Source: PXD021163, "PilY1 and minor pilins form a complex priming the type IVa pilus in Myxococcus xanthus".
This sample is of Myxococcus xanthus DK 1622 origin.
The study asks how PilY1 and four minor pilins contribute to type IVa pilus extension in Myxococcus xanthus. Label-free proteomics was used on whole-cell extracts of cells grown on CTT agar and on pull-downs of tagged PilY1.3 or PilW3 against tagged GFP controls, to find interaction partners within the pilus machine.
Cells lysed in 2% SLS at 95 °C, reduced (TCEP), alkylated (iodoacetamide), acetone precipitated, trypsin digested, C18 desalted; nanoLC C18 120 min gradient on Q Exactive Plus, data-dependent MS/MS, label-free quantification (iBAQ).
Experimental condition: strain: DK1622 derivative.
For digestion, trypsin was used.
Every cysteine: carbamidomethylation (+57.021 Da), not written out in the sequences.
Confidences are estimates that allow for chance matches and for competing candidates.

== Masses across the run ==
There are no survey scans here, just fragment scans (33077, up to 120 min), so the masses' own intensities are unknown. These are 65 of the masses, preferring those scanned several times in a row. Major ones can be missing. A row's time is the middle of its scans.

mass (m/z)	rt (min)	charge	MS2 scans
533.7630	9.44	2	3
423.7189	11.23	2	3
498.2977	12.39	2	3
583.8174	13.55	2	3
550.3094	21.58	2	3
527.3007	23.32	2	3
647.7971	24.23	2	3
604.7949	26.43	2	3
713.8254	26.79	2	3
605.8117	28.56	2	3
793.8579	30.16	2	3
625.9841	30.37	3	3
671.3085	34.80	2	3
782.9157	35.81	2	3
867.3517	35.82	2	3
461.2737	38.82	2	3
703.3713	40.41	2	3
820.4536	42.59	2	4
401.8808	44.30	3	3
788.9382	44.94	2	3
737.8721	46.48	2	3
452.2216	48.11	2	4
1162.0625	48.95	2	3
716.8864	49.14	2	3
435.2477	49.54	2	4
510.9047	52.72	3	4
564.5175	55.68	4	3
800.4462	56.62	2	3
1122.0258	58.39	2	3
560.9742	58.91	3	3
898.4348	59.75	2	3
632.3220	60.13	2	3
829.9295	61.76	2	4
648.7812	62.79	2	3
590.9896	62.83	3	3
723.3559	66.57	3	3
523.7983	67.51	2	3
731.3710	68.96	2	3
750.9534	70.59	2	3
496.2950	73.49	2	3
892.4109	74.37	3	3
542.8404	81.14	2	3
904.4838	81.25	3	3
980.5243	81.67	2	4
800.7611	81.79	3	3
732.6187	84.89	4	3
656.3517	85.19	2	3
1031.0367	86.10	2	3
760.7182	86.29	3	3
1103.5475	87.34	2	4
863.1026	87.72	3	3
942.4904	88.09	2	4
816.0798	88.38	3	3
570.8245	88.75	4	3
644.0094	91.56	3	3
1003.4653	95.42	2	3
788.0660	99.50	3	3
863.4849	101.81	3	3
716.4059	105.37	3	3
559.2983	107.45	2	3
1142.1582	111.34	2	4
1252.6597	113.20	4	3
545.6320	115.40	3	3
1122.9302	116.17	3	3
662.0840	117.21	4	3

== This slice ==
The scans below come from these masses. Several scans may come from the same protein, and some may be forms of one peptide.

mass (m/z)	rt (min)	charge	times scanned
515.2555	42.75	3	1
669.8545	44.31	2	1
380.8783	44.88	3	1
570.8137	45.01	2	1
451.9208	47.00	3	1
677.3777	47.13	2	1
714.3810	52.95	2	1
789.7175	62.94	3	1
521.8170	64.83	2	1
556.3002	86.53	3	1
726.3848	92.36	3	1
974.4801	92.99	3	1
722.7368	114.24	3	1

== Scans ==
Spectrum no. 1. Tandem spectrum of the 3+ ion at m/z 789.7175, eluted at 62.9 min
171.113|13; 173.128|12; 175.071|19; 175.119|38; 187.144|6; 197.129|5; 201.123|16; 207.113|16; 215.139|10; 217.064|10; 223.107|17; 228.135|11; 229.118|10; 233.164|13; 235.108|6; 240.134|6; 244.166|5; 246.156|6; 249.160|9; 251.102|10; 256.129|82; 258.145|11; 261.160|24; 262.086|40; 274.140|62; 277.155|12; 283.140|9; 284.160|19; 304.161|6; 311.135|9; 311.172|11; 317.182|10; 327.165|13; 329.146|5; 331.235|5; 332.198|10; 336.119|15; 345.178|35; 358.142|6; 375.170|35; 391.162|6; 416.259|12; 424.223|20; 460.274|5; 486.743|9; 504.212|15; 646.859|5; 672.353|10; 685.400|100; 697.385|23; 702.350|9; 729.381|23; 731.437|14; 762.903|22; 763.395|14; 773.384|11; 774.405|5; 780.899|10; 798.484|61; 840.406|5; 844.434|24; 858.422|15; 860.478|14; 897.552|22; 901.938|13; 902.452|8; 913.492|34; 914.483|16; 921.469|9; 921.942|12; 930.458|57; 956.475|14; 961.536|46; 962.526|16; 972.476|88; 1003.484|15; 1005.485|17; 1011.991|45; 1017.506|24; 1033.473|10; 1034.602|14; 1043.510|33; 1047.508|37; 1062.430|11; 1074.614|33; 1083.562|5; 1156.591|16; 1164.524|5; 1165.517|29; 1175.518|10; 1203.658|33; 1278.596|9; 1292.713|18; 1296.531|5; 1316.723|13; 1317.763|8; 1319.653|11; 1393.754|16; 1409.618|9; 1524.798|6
Peak annotations: 175.12 is y1 +R | 246.16 is y2 +A | 416.26 is y4 +GL | 685.40 is y7 +PTA | 798.48 is y8 +L | 897.55 is y9 +V | 1034.60 is y10 +H | 1292.71 is y13 +GSN | 646.86 is y13++ | 1393.75 is y14 +T | 697.39 is y14++ | 1524.80 is y15 +M | 762.90 is y15++ | 844.43 is y16++ +Y | 930.46 is y18++ +GD | 1011.99 is y19++ +Y | 1047.51 is y20++ +A | 175.07 is b2 +SS | 274.14 is b3 +V | 345.18 is b4 +A | 921.94 is y18-NH3++ | 1003.48 is y19-NH3++ | 256.13 is b3-H2O | 327.17 is b4-H2O | 317.18 is a4 | 171.11 is VA internal | 207.11 is AY-CO internal | 235.11 is AY internal | 240.13 is SVA-H2O internal | 258.15 is SVA internal | 336.12 is YGD internal
Peptide matches:
#1 SSVAYGDYMTGSNHVLPTAGLAR (99%)

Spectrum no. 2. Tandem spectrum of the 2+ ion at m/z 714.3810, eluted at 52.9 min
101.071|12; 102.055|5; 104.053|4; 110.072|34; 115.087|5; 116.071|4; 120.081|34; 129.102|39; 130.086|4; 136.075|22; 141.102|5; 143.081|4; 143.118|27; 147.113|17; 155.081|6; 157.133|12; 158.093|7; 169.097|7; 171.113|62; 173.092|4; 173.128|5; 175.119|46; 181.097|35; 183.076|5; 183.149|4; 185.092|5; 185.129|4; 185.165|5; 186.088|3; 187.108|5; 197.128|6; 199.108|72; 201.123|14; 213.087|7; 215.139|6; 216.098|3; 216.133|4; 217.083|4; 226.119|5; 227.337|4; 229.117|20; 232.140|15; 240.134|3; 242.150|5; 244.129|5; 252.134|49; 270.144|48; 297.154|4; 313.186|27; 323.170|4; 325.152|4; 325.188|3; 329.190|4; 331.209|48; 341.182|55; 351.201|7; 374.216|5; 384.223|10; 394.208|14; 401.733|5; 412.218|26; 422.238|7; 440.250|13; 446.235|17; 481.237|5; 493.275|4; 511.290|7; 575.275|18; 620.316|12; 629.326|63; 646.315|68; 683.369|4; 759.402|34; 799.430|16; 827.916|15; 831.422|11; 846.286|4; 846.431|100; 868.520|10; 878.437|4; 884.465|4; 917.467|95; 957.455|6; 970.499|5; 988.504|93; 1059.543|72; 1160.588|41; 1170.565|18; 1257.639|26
Peak annotations: 175.12 is y1 +R | 232.14 is y2 +G | 331.21 is y3 +V | 446.24 is y4 +D | 575.28 is y5 +E | 646.32 is y6 +A | 759.40 is y7 +L | 846.43 is y8 +S | 917.47 is y9 +A | 988.50 is y10 +A | 1059.54 is y11 +A | 1160.59 is y12 +T | 1257.64 is y13 +P | 629.33 is y13++ | 171.11 is b2 +VA | 440.25 is b5 +PTA | 511.29 is b6 +A | 158.09 is y1-NH3 | 970.50 is y10-H2O | 620.32 is y13-H2O++ | 351.20 is b4-H2O | 422.24 is b5-H2O | 493.28 is b6-H2O | 143.12 is a2 | 115.09 is AA-CO internal | 141.10 is AP-CO internal | 143.08 is AA internal | 155.08 is TA-H2O internal | 157.13 is LA-CO internal | 169.10 is AP internal | 173.09 is TA internal | 173.13 is SL-CO internal | 181.10 is PT-H2O internal | 185.13 is LA internal | 199.11 is PT internal | 201.12 is SL internal | 226.12 is TAA-H2O internal | 244.13 is TAA internal | 252.13 is APT-H2O internal | 270.14 is APT internal | 341.18 is APTA internal | 412.22 is PTAAA internal | 102.06 is imm E
Peptide matches:
#1 VAPTAAASLAEDVGR (99%)

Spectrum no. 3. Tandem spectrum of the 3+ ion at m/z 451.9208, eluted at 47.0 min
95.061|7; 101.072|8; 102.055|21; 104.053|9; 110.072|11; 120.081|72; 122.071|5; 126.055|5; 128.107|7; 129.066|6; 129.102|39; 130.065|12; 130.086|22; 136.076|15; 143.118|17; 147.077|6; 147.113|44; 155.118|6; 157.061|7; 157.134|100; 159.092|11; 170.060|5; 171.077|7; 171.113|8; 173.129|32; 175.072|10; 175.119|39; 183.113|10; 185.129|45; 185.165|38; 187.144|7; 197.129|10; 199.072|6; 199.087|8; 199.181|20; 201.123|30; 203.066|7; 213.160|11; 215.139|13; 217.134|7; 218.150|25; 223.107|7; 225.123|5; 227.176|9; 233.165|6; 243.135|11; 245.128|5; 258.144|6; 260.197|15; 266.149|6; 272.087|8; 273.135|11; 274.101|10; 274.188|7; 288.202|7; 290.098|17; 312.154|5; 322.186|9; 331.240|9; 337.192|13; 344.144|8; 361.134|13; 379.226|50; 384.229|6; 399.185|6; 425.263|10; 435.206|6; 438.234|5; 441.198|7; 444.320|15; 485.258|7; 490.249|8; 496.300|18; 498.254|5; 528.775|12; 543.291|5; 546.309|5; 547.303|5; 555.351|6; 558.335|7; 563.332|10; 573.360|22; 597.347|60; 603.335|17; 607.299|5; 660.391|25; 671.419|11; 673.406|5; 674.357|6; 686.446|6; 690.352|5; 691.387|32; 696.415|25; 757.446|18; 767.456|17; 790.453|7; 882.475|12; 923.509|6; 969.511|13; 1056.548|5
Peak annotations: 175.12 is y1 +R | 288.20 is y2 +I | 425.26 is y3 +H | 496.30 is y4 +A | 597.35 is y5 +T | 696.42 is y6 +V | 767.46 is y7 +A | 384.23 is y7++ | 882.48 is y8 +D | 969.51 is y9 +S | 485.26 is y9++ | 1056.55 is y10 +S | 528.78 is y10++ | 185.13 is b2 +AL | 157.13 is a2 | 272.09 is SSD-H2O internal | 274.10 is SDA internal | 290.10 is SSD internal | 322.19 is AHI internal | 361.13 is SSDA internal | 110.07 is imm H
Peptide matches:
#1 ALLSSDAVTAHIR (99%)

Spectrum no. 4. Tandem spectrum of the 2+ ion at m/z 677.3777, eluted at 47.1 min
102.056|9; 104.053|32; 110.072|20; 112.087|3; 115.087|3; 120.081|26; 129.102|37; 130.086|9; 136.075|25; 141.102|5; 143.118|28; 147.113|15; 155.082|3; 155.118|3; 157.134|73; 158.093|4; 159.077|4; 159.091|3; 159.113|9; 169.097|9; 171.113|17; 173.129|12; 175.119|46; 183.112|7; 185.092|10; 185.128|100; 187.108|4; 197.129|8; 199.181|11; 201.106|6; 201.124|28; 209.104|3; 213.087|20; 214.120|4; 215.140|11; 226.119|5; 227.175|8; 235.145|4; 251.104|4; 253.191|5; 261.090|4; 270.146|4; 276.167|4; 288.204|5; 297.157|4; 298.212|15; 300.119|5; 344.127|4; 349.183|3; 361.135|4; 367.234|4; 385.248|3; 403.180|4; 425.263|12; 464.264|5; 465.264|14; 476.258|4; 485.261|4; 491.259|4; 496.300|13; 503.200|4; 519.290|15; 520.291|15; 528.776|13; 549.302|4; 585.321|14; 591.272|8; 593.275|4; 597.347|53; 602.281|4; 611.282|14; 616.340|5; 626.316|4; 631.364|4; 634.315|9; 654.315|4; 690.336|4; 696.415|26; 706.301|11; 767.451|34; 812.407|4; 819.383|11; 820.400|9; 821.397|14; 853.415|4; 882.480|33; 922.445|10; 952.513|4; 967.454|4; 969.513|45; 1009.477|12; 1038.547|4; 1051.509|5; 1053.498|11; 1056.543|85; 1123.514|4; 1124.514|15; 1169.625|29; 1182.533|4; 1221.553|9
Same neutral mass as scan 3, at another charge and at about the same time. Recurring here: scan 3's y5, y6, y7, y8, y9, y9++, y10 and y10++.
Peak annotations: 175.12 is y1 +R | 288.20 is y2 +I | 425.26 is y3 +H | 496.30 is y4 +A | 597.35 is y5 +T | 696.42 is y6 +V | 767.45 is y7 +A | 882.48 is y8 +D | 969.51 is y9 +S | 485.26 is y9++ | 1056.54 is y10 +S | 528.78 is y10++ | 1169.63 is y11 +L | 585.32 is y11++ | 185.13 is b2 +AL | 298.21 is b3 +L | 385.25 is b4 +S | 158.09 is y1-NH3 | 476.26 is y9-H2O++ | 367.23 is b4-H2O | 157.13 is a2 | 143.12 is AV-CO internal | 171.11 is AV internal | 173.13 is LS-CO internal | 183.11 is LS-H2O internal | 199.18 is LL-CO internal | 201.12 is LS internal | 209.10 is AH internal | 227.18 is LL internal | 361.14 is SSDA internal | 403.18 is LSSD internal | 110.07 is imm H | 112.09 is imm R-NH3
Peptide matches:
#1 ALLSSDAVTAHIR (99%)

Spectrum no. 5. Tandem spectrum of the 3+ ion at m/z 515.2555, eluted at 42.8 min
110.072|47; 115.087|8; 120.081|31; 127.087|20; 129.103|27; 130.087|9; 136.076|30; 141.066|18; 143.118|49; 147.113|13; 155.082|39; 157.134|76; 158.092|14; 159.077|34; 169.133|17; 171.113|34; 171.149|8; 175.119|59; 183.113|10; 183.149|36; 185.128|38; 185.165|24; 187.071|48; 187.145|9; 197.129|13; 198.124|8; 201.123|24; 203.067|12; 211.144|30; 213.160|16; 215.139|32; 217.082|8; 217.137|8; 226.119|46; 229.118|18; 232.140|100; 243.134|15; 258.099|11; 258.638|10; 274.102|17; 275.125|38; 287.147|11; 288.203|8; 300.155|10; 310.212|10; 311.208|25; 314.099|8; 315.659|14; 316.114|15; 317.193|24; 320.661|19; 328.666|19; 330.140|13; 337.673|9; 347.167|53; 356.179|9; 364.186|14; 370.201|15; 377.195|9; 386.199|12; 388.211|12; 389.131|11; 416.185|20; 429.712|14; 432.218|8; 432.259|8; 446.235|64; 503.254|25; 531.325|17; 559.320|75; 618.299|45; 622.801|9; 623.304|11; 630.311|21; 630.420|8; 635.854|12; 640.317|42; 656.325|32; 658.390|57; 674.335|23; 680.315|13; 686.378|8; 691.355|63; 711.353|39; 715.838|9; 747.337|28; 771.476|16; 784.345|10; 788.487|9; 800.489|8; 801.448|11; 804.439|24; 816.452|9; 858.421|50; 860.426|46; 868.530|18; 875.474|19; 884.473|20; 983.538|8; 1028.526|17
Peak annotations: 175.12 is y1 +R | 317.19 is y3 +AA | 432.22 is y4 +D | 503.25 is y5 +A | 640.32 is y6 +H | 320.66 is y6++ | 711.35 is y7 +A | 356.18 is y7++ | 858.42 is y8 +F | 429.71 is y8++ | 1028.53 is y10 +GL | 622.80 is y12++ +SE | 680.32 is y13++ +D | 715.84 is y14++ +A | 185.13 is b2 +LA | 300.16 is b3 +D | 158.09 is y1-NH3 | 157.13 is a2 | 274.10 is ADS internal | 389.13 is DSEG internal | 110.07 is imm H | 120.08 is imm F | 623.30 is y12++ 13C
Peptide matches:
#1 LADSEGLFAHADAAR (99%)

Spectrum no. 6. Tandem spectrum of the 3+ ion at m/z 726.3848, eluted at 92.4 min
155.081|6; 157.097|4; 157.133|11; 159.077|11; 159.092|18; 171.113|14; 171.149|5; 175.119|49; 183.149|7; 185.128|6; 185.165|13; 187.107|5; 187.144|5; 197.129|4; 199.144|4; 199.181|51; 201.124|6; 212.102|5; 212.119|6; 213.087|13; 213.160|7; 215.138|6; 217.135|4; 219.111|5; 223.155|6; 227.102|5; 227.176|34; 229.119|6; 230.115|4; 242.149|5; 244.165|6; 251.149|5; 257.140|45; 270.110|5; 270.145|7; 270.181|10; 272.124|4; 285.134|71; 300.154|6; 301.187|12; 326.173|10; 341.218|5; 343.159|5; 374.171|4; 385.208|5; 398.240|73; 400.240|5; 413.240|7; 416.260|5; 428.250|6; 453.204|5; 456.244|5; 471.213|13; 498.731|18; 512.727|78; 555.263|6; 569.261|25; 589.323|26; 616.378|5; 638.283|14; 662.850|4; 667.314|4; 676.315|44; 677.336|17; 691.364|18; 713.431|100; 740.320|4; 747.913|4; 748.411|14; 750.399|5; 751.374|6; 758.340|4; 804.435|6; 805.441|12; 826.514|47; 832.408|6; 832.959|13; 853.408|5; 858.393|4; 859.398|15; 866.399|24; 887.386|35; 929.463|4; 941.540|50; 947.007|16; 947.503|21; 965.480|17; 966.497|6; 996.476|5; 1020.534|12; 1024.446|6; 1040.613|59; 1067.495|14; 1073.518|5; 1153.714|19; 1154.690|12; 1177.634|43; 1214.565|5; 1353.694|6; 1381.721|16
Peak annotations: 175.12 is y1 +R | 416.26 is y4 +GAL | 616.38 is y6 +SL | 713.43 is y7 +P | 826.51 is y8 +I | 941.54 is y9 +D | 1040.61 is y10 +V | 804.44 is y15++ | 947.01 is y17++ +WV | 1020.53 is y18++ +F | 285.13 is b2 +HF | 471.21 is b3 +W | 758.34 is b6 +VMG | 887.39 is b7 +E | 1024.45 is b8 +H | 512.73 is b8++ | 569.26 is b9++ +I | 676.32 is b11++ +VD | 453.20 is b3-H2O | 227.10 is b3-H2O++ | 667.31 is b11-H2O++ | 257.14 is a2 | 157.13 is AL-CO internal | 171.11 is LG internal | 185.13 is AL internal | 185.17 is IV-CO internal | 201.12 is SL internal | 213.16 is IV internal | 223.16 is HI-CO internal | 229.12 is DI internal | 242.15 is LGA internal | 251.15 is HI internal | 326.17 is DIP internal | 159.09 is imm W | 947.50 is y17++ 13C
Peptide matches:
#1 HFWVMGEHIVDIPSLGALR (99%)

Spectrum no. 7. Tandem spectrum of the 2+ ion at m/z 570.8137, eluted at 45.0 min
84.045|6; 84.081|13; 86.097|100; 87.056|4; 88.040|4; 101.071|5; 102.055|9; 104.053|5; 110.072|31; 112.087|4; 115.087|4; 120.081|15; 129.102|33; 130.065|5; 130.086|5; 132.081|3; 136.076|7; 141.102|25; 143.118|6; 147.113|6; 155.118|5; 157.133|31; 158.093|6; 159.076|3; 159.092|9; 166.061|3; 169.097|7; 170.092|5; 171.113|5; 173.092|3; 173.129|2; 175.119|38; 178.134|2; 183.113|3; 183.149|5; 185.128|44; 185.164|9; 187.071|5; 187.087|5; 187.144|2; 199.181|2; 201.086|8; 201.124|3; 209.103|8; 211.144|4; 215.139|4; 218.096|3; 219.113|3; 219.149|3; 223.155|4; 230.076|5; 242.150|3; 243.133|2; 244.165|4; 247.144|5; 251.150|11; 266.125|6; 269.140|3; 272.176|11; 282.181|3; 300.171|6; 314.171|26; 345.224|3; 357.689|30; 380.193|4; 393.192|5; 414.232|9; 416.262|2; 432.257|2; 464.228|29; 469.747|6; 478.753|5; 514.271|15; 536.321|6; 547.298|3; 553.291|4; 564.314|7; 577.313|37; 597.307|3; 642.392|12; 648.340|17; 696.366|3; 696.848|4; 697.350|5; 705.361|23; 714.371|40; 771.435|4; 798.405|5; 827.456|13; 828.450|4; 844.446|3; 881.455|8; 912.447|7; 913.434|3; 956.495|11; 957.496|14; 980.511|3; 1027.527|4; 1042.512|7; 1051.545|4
Peak annotations: 175.12 is y1 +R | 393.19 is y3 +SM | 464.23 is y4 +A | 577.31 is y5 +L | 714.37 is y6 +H | 357.69 is y6++ | 827.46 is y7 +L | 414.23 is y7++ | 956.50 is y8 +E | 478.75 is y8++ | 1027.53 is y9 +A | 514.27 is y9++ | 185.13 is b2 +LA | 314.17 is b3 +E | 564.31 is b5 +LH | 158.09 is y1-NH3 | 696.37 is y6-H2O | 697.35 is y6-NH3 | 469.75 is y8-H2O++ | 157.13 is a2 | 536.32 is a5 | 159.08 is AS internal | 173.09 is AE-CO internal | 201.09 is AE internal | 215.14 is EL-CO internal | 223.16 is LH-CO internal | 243.13 is EL internal | 251.15 is LH internal | 380.19 is ELH internal | 84.05 is imm E-H2O | 86.10 is imm L/I | 102.06 is imm E | 104.05 is imm M | 110.07 is imm H | 112.09 is imm R-NH3
Peptide matches:
#1 LAELHLASMR (99%)

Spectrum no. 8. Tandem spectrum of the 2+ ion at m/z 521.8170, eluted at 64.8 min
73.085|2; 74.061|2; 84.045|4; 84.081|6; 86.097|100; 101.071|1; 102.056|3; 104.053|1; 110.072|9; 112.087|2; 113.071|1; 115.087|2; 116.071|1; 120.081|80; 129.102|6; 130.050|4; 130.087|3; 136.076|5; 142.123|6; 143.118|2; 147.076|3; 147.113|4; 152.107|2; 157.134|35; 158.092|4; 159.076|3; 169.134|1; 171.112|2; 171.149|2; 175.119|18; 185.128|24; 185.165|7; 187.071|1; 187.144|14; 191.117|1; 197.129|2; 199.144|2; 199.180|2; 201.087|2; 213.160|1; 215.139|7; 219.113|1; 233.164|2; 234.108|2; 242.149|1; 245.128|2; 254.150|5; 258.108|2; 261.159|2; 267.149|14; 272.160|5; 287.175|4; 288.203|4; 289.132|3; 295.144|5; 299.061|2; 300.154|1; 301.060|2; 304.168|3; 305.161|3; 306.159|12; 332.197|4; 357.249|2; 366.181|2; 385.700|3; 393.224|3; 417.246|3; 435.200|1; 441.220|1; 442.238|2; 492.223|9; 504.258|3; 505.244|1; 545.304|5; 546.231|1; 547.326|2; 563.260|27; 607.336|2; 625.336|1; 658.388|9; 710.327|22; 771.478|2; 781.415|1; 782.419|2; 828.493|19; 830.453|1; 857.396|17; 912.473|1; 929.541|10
Peak annotations: 175.12 is y1 +R | 288.20 is y2 +L | 417.25 is y3 +E | 545.30 is y4 +Q | 658.39 is y5 +L | 771.48 is y6 +L | 828.49 is y7 +G | 929.54 is y8 +T | 215.14 is b2 +IT | 272.16 is b3 +G | 158.09 is y1-NH3 | 197.13 is b2-H2O | 254.15 is b3-H2O | 187.14 is a2 | 74.06 is imm T | 84.05 is imm E-H2O | 86.10 is imm L/I | 101.07 is imm Q | 102.06 is imm E | 112.09 is imm R-NH3
Peptide matches:
#1 ITGLLQELR (99%)
Probable second peptide in the scan: ALFFAGEMR, 2+, precursor 521.26. Ions: 185.13 is b2 | 306.16 is y2 | 332.20 is b3 | 435.20 is y3 | 492.22 is y4 | 563.26 is y5 | 710.33 is y6 | 857.40 is y7

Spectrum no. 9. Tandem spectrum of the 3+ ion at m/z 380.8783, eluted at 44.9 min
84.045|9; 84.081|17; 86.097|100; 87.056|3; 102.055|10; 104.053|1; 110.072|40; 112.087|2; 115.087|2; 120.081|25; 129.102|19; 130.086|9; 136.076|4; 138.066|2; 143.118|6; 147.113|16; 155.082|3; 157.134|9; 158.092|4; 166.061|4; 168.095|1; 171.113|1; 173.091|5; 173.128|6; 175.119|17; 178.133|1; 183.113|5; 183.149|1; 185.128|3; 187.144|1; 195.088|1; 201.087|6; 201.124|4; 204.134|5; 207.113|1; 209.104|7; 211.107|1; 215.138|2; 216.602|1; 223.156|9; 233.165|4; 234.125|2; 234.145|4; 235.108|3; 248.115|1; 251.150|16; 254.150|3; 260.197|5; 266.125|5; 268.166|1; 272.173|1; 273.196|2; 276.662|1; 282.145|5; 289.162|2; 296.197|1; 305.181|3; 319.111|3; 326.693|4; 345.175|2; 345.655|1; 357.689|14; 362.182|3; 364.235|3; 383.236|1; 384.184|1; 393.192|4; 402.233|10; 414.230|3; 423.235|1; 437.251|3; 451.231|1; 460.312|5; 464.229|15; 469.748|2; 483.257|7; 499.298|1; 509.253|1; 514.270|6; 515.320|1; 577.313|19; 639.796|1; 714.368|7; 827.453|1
Same neutral mass as scan 7, in a different charge state and at about the same time. Shared peaks include scan 7's y3, y4, y5, y6, y6++, y7, y7++ and y9++.
Peak annotations: 175.12 is y1 +R | 393.19 is y3 +SM | 464.23 is y4 +A | 577.31 is y5 +L | 289.16 is y5++ | 714.37 is y6 +H | 357.69 is y6++ | 827.45 is y7 +L | 414.23 is y7++ | 514.27 is y9++ +AE | 185.13 is b2 +LA | 158.09 is y1-NH3 | 469.75 is y8-H2O++ | 157.13 is a2 | 173.09 is AE-CO internal | 201.09 is AE internal | 223.16 is LH-CO internal | 251.15 is LH internal | 364.24 is LHL internal | 451.23 is AELH internal | 84.05 is imm E-H2O | 86.10 is imm L/I | 102.06 is imm E | 104.05 is imm M | 110.07 is imm H | 112.09 is imm R-NH3
Peptide matches:
#1 LAELHLASMR (99%)

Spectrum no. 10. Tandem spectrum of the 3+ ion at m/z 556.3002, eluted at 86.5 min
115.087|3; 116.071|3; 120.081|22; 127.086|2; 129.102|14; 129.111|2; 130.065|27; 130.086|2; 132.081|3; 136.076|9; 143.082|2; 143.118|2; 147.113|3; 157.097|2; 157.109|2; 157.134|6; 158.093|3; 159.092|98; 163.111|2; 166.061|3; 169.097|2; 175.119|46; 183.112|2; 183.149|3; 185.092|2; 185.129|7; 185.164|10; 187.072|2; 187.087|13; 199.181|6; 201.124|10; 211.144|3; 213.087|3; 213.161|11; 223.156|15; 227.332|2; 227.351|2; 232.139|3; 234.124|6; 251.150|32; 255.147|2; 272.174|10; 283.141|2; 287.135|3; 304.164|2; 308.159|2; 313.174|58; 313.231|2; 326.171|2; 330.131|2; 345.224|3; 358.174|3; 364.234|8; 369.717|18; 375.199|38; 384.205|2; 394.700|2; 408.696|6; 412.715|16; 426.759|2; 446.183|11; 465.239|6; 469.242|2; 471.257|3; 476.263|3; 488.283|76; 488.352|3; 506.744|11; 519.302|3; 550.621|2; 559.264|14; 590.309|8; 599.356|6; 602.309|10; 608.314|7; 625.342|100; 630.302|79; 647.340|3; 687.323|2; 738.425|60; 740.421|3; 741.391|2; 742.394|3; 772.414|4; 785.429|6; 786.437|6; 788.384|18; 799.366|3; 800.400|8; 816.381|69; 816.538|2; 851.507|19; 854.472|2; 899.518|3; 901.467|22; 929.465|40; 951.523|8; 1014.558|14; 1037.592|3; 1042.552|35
Peak annotations: 175.12 is y1 +R | 304.16 is y2 +E | 375.20 is y3 +A | 488.28 is y4 +L | 625.34 is y5 +H | 313.17 is y5++ | 738.43 is y6 +L | 369.72 is y6++ | 851.51 is y7 +L | 1037.59 is y8 +W | 519.30 is y8++ | 446.18 is b3 +RCE | 559.26 is b4 +L | 630.30 is b5 +A | 816.38 is b6 +W | 408.70 is b6++ | 929.47 is b7 +L | 465.24 is b7++ | 1042.55 is b8 +L | 590.31 is b9++ +H | 157.11 is y1-H2O | 158.09 is y1-NH3 | 287.14 is y2-NH3 | 358.17 is y3-NH3 | 471.26 is y4-NH3 | 608.31 is y5-NH3 | 129.11 is a1 | 602.31 is a5 | 788.38 is a6 | 901.47 is a7 | 1014.56 is a8 | 550.62 is p-NH3+++ | 157.13 is LA-CO internal | 185.13 is LA internal | 223.16 is LH-CO internal | 251.15 is LH internal | 364.23 is LLH internal | 159.09 is imm W
Peptide matches:
#1 RCELAWLLHLAER (99%)

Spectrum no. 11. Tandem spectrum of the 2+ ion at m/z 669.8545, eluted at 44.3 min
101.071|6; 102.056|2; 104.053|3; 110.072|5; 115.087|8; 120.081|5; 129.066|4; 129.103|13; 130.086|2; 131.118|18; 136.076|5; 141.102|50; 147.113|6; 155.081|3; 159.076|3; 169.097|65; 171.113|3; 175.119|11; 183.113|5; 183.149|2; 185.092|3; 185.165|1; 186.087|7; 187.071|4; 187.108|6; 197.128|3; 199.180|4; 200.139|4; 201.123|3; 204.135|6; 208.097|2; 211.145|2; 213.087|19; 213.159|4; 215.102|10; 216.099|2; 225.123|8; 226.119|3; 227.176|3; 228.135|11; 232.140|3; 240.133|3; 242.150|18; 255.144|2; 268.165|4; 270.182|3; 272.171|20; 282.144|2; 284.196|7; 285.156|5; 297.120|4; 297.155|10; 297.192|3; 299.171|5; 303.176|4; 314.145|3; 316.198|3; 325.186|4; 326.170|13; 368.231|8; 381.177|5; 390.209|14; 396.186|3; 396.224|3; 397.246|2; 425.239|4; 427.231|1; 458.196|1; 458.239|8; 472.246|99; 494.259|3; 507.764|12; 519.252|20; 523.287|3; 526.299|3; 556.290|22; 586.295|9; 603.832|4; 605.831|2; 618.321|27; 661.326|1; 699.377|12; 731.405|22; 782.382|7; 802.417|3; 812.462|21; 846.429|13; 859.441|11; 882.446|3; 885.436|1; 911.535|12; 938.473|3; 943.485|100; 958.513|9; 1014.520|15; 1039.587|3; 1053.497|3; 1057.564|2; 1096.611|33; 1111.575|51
Peak annotations: 175.12 is y1 +R | 303.18 is y3 +GA | 390.21 is y4 +S | 519.25 is y5 +E | 618.32 is y6 +V | 731.41 is y7 +I | 846.43 is y8 +D | 943.49 is y9 +P | 472.25 is y9++ | 1014.52 is y10 +A | 507.76 is y10++ | 1111.58 is y11 +P | 556.29 is y11++ | 605.83 is y12++ +V | 129.07 is b2 +AG | 228.14 is b3 +V | 325.19 is b4 +P | 396.22 is b5 +A | 101.07 is a2 | 200.14 is a3 | 297.19 is a4 | 368.23 is a5 | 141.10 is PA-CO internal | 169.10 is PA internal | 185.09 is PD-CO internal | 185.17 is IV-CO internal | 197.13 is VP internal | 213.09 is PD internal | 213.16 is IV internal | 216.10 is SGA internal | 268.17 is VPA internal | 326.17 is PDI internal | 381.18 is PAPD internal | 425.24 is PDIV internal | 494.26 is PAPDI internal | 102.06 is imm E
Peptide matches:
#1 AGVPAPDIVESGAR (99%)
Probable second peptide in the scan: LQGQVLLQGEPR, 2+, precursor 669.38. Ions: 242.15 is b2 | 272.17 is y2 | 299.17 is b3 | 427.23 is b4 | 458.24 is y4 | 526.30 is b5 | 586.30 is y5 | 699.38 is y6 | 812.46 is y7 | 911.54 is y8 | 1039.59 is y9 | 1096.61 is y10

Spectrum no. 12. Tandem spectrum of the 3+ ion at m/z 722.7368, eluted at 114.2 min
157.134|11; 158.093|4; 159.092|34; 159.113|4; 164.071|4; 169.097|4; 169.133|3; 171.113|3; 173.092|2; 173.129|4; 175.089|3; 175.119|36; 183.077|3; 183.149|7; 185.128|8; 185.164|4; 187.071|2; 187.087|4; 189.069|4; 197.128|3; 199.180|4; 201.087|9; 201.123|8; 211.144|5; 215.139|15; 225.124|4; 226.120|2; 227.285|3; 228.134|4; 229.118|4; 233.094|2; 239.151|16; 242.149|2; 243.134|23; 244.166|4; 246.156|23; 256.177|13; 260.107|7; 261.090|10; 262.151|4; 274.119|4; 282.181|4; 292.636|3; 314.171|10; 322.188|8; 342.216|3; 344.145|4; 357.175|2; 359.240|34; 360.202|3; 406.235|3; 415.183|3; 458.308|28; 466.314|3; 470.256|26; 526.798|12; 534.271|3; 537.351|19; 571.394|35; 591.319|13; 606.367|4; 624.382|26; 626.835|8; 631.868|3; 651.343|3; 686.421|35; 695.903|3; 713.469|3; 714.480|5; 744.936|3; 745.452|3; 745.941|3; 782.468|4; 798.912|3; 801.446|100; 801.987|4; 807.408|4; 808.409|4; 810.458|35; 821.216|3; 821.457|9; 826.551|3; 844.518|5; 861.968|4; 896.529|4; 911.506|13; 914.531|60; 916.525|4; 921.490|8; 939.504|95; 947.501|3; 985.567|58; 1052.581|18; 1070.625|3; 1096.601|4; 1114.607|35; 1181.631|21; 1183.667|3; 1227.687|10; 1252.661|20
Peak annotations: 175.12 is y1 +R | 246.16 is y2 +A | 359.24 is y3 +L | 458.31 is y4 +V | 571.39 is y5 +L | 686.42 is y6 +D | 801.45 is y7 +D | 914.53 is y8 +L | 985.57 is y9 +A | 1114.61 is y10 +E | 1227.69 is y11 +L | 256.18 is b2 +VR | 466.31 is b4 +PL | 537.35 is b5 +A | 624.38 is b6 +S | 810.46 is b7 +W | 939.50 is b8 +E | 470.26 is b8++ | 1052.58 is b9 +L | 526.80 is b9++ | 1181.63 is b10 +E | 591.32 is b10++ | 1252.66 is b11 +A | 626.84 is b11++ | 158.09 is y1-NH3 | 342.22 is y3-NH3 | 1096.60 is y10-H2O | 947.50 is y17-NH3++ | 239.15 is b2-NH3 | 606.37 is b6-H2O | 921.49 is b8-H2O | 782.47 is a7 | 911.51 is a8 | 157.13 is LA-CO internal | 173.09 is EA-CO internal | 183.08 is EA-H2O internal | 183.15 is PL-CO internal | 185.13 is LA internal | 201.09 is EA internal | 201.12 is LD-CO internal | 211.14 is PL internal | 215.14 is EL-CO internal | 225.12 is EL-H2O internal | 229.12 is LD internal | 243.13 is EL internal | 274.12 is SW internal | 282.18 is PLA internal | 314.17 is LEA internal | 344.15 is LDD internal | 415.18 is ALDD internal | 159.09 is imm W
Peptide matches:
#1 VRPLASWELEALDDLVLAR (99%)

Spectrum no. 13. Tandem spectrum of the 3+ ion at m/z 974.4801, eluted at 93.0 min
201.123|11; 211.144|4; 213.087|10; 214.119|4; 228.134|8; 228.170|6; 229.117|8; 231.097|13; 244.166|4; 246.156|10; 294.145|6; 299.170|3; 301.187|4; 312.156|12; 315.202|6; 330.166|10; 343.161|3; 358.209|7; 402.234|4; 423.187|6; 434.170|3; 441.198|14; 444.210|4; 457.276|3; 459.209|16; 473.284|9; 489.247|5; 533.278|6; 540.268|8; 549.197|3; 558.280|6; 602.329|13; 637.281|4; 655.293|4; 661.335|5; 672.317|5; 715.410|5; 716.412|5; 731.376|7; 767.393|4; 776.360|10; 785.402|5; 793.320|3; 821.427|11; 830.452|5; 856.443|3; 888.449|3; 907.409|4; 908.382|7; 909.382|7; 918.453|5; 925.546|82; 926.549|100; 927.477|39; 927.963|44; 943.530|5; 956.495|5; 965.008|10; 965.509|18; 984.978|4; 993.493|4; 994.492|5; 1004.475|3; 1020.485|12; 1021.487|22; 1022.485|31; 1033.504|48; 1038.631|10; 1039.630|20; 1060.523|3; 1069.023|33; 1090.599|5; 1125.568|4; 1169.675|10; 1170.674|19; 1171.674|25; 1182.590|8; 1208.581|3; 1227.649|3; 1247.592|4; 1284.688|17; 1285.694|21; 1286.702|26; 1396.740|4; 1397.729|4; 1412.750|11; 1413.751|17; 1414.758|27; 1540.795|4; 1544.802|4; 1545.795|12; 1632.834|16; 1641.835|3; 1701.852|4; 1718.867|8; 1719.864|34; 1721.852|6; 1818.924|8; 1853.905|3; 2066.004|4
Peak annotations: 244.17 is y2 +PK | 301.19 is y3 +G | 358.21 is y4 +G | 489.25 is y5 +M | 602.33 is y6 +L | 731.38 is y7 +E | 830.45 is y8 +V | 943.53 is y9 +L | 1090.60 is y10 +F | 1227.65 is y11 +H | 1284.69 is y12 +G | 1412.75 is y13 +Q | 1540.80 is y15 +GA | 1641.84 is y16 +T | 821.43 is y16++ | 1853.91 is y18 +PD | 927.48 is y18++ | 984.98 is y19++ +D | 2066.00 is y20 +P | 1033.50 is y20++ | 1069.02 is y21++ +A | 1125.57 is y22++ +I | 1182.59 is y23++ +N | 229.12 is b2 +EV | 330.17 is b3 +T | 459.21 is b4 +E | 558.28 is b5 +V | 672.32 is b6 +N | 785.40 is b7 +I | 856.44 is b8 +A | 918.45 is y18-H2O++ | 1060.52 is y21-NH3++ | 312.16 is b3-H2O | 441.20 is b4-H2O | 540.27 is b5-H2O | 655.29 is b6-NH3 | 767.39 is b7-H2O | 907.41 is b18-H2O++ | 1208.58 is b23-NH3++ | 201.12 is a2 | 299.17 is NIA internal | 343.16 is EVN internal | 444.21 is TEVN internal | 1285.69 is y12 13C | 1286.70 is y12 13C2 | 1413.75 is y13 13C | 1414.76 is y13 13C2
Peptide matches:
#1 EVTEVNIAPDPDTGAQGHFLVELMGGPK (99%)
Probable second peptide in the scan: KVSSMQDMIPLLEQVAR, 2+, precursor 973.02. Ions: 228.17 is b2 | 246.16 is y2 | 315.20 is b3 | 402.23 is b4 | 473.28 is y4 | 533.28 is b5 | 661.34 is b6 | 715.41 is y6 | 776.36 is b7 | 925.55 is y8 | 1020.49 is b9 | 1038.63 is y9 | 1169.68 is y10

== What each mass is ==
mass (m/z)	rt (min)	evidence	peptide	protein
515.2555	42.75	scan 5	LADSEGLFAHADAAR	hisD
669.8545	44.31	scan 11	AGVPAPDIVESGAR	Phosphotransferase (Q1DCS6)
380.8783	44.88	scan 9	LAELHLASMR	Phosphotransferase (Q1DCS6)
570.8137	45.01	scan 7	LAELHLASMR	Phosphotransferase (Q1DCS6)
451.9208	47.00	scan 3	ALLSSDAVTAHIR	Phosphotransferase (Q1DCS6)
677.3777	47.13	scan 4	ALLSSDAVTAHIR	Phosphotransferase (Q1DCS6)
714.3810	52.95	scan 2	VAPTAAASLAEDVGR	hisD
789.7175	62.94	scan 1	SSVAYGDYMTGSNHVLPTAGLAR	hisD
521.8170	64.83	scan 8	ITGLLQELR	Phosphotransferase (Q1DCS6)
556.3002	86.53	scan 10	RCELAWLLHLAER	Phosphotransferase (Q1DCS6)
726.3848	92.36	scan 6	HFWVMGEHIVDIPSLGALR	Phosphotransferase (Q1DCS6)
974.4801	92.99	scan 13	EVTEVNIAPDPDTGAQGHFLVELMGGPK	kapA
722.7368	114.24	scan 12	VRPLASWELEALDDLVLAR	Phosphotransferase (Q1DCS6)

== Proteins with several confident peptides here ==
- Scans 1, 2 and 5: 3 peptides of Histidinol dehydrogenase (hisD, Q1D4L9). These scans cover residues 362-384 and 403-432 of its 437 residues.
- Scans 3, 4, 6, 7, 8, 9, 10, 11 and 12: 7 peptides of Phosphotransferase (MXAN_1290, Q1DCS6). These scans cover residues 6-18, 68-80, 134-143, 166-174, 250-263 and 271-308 of its 343 residues.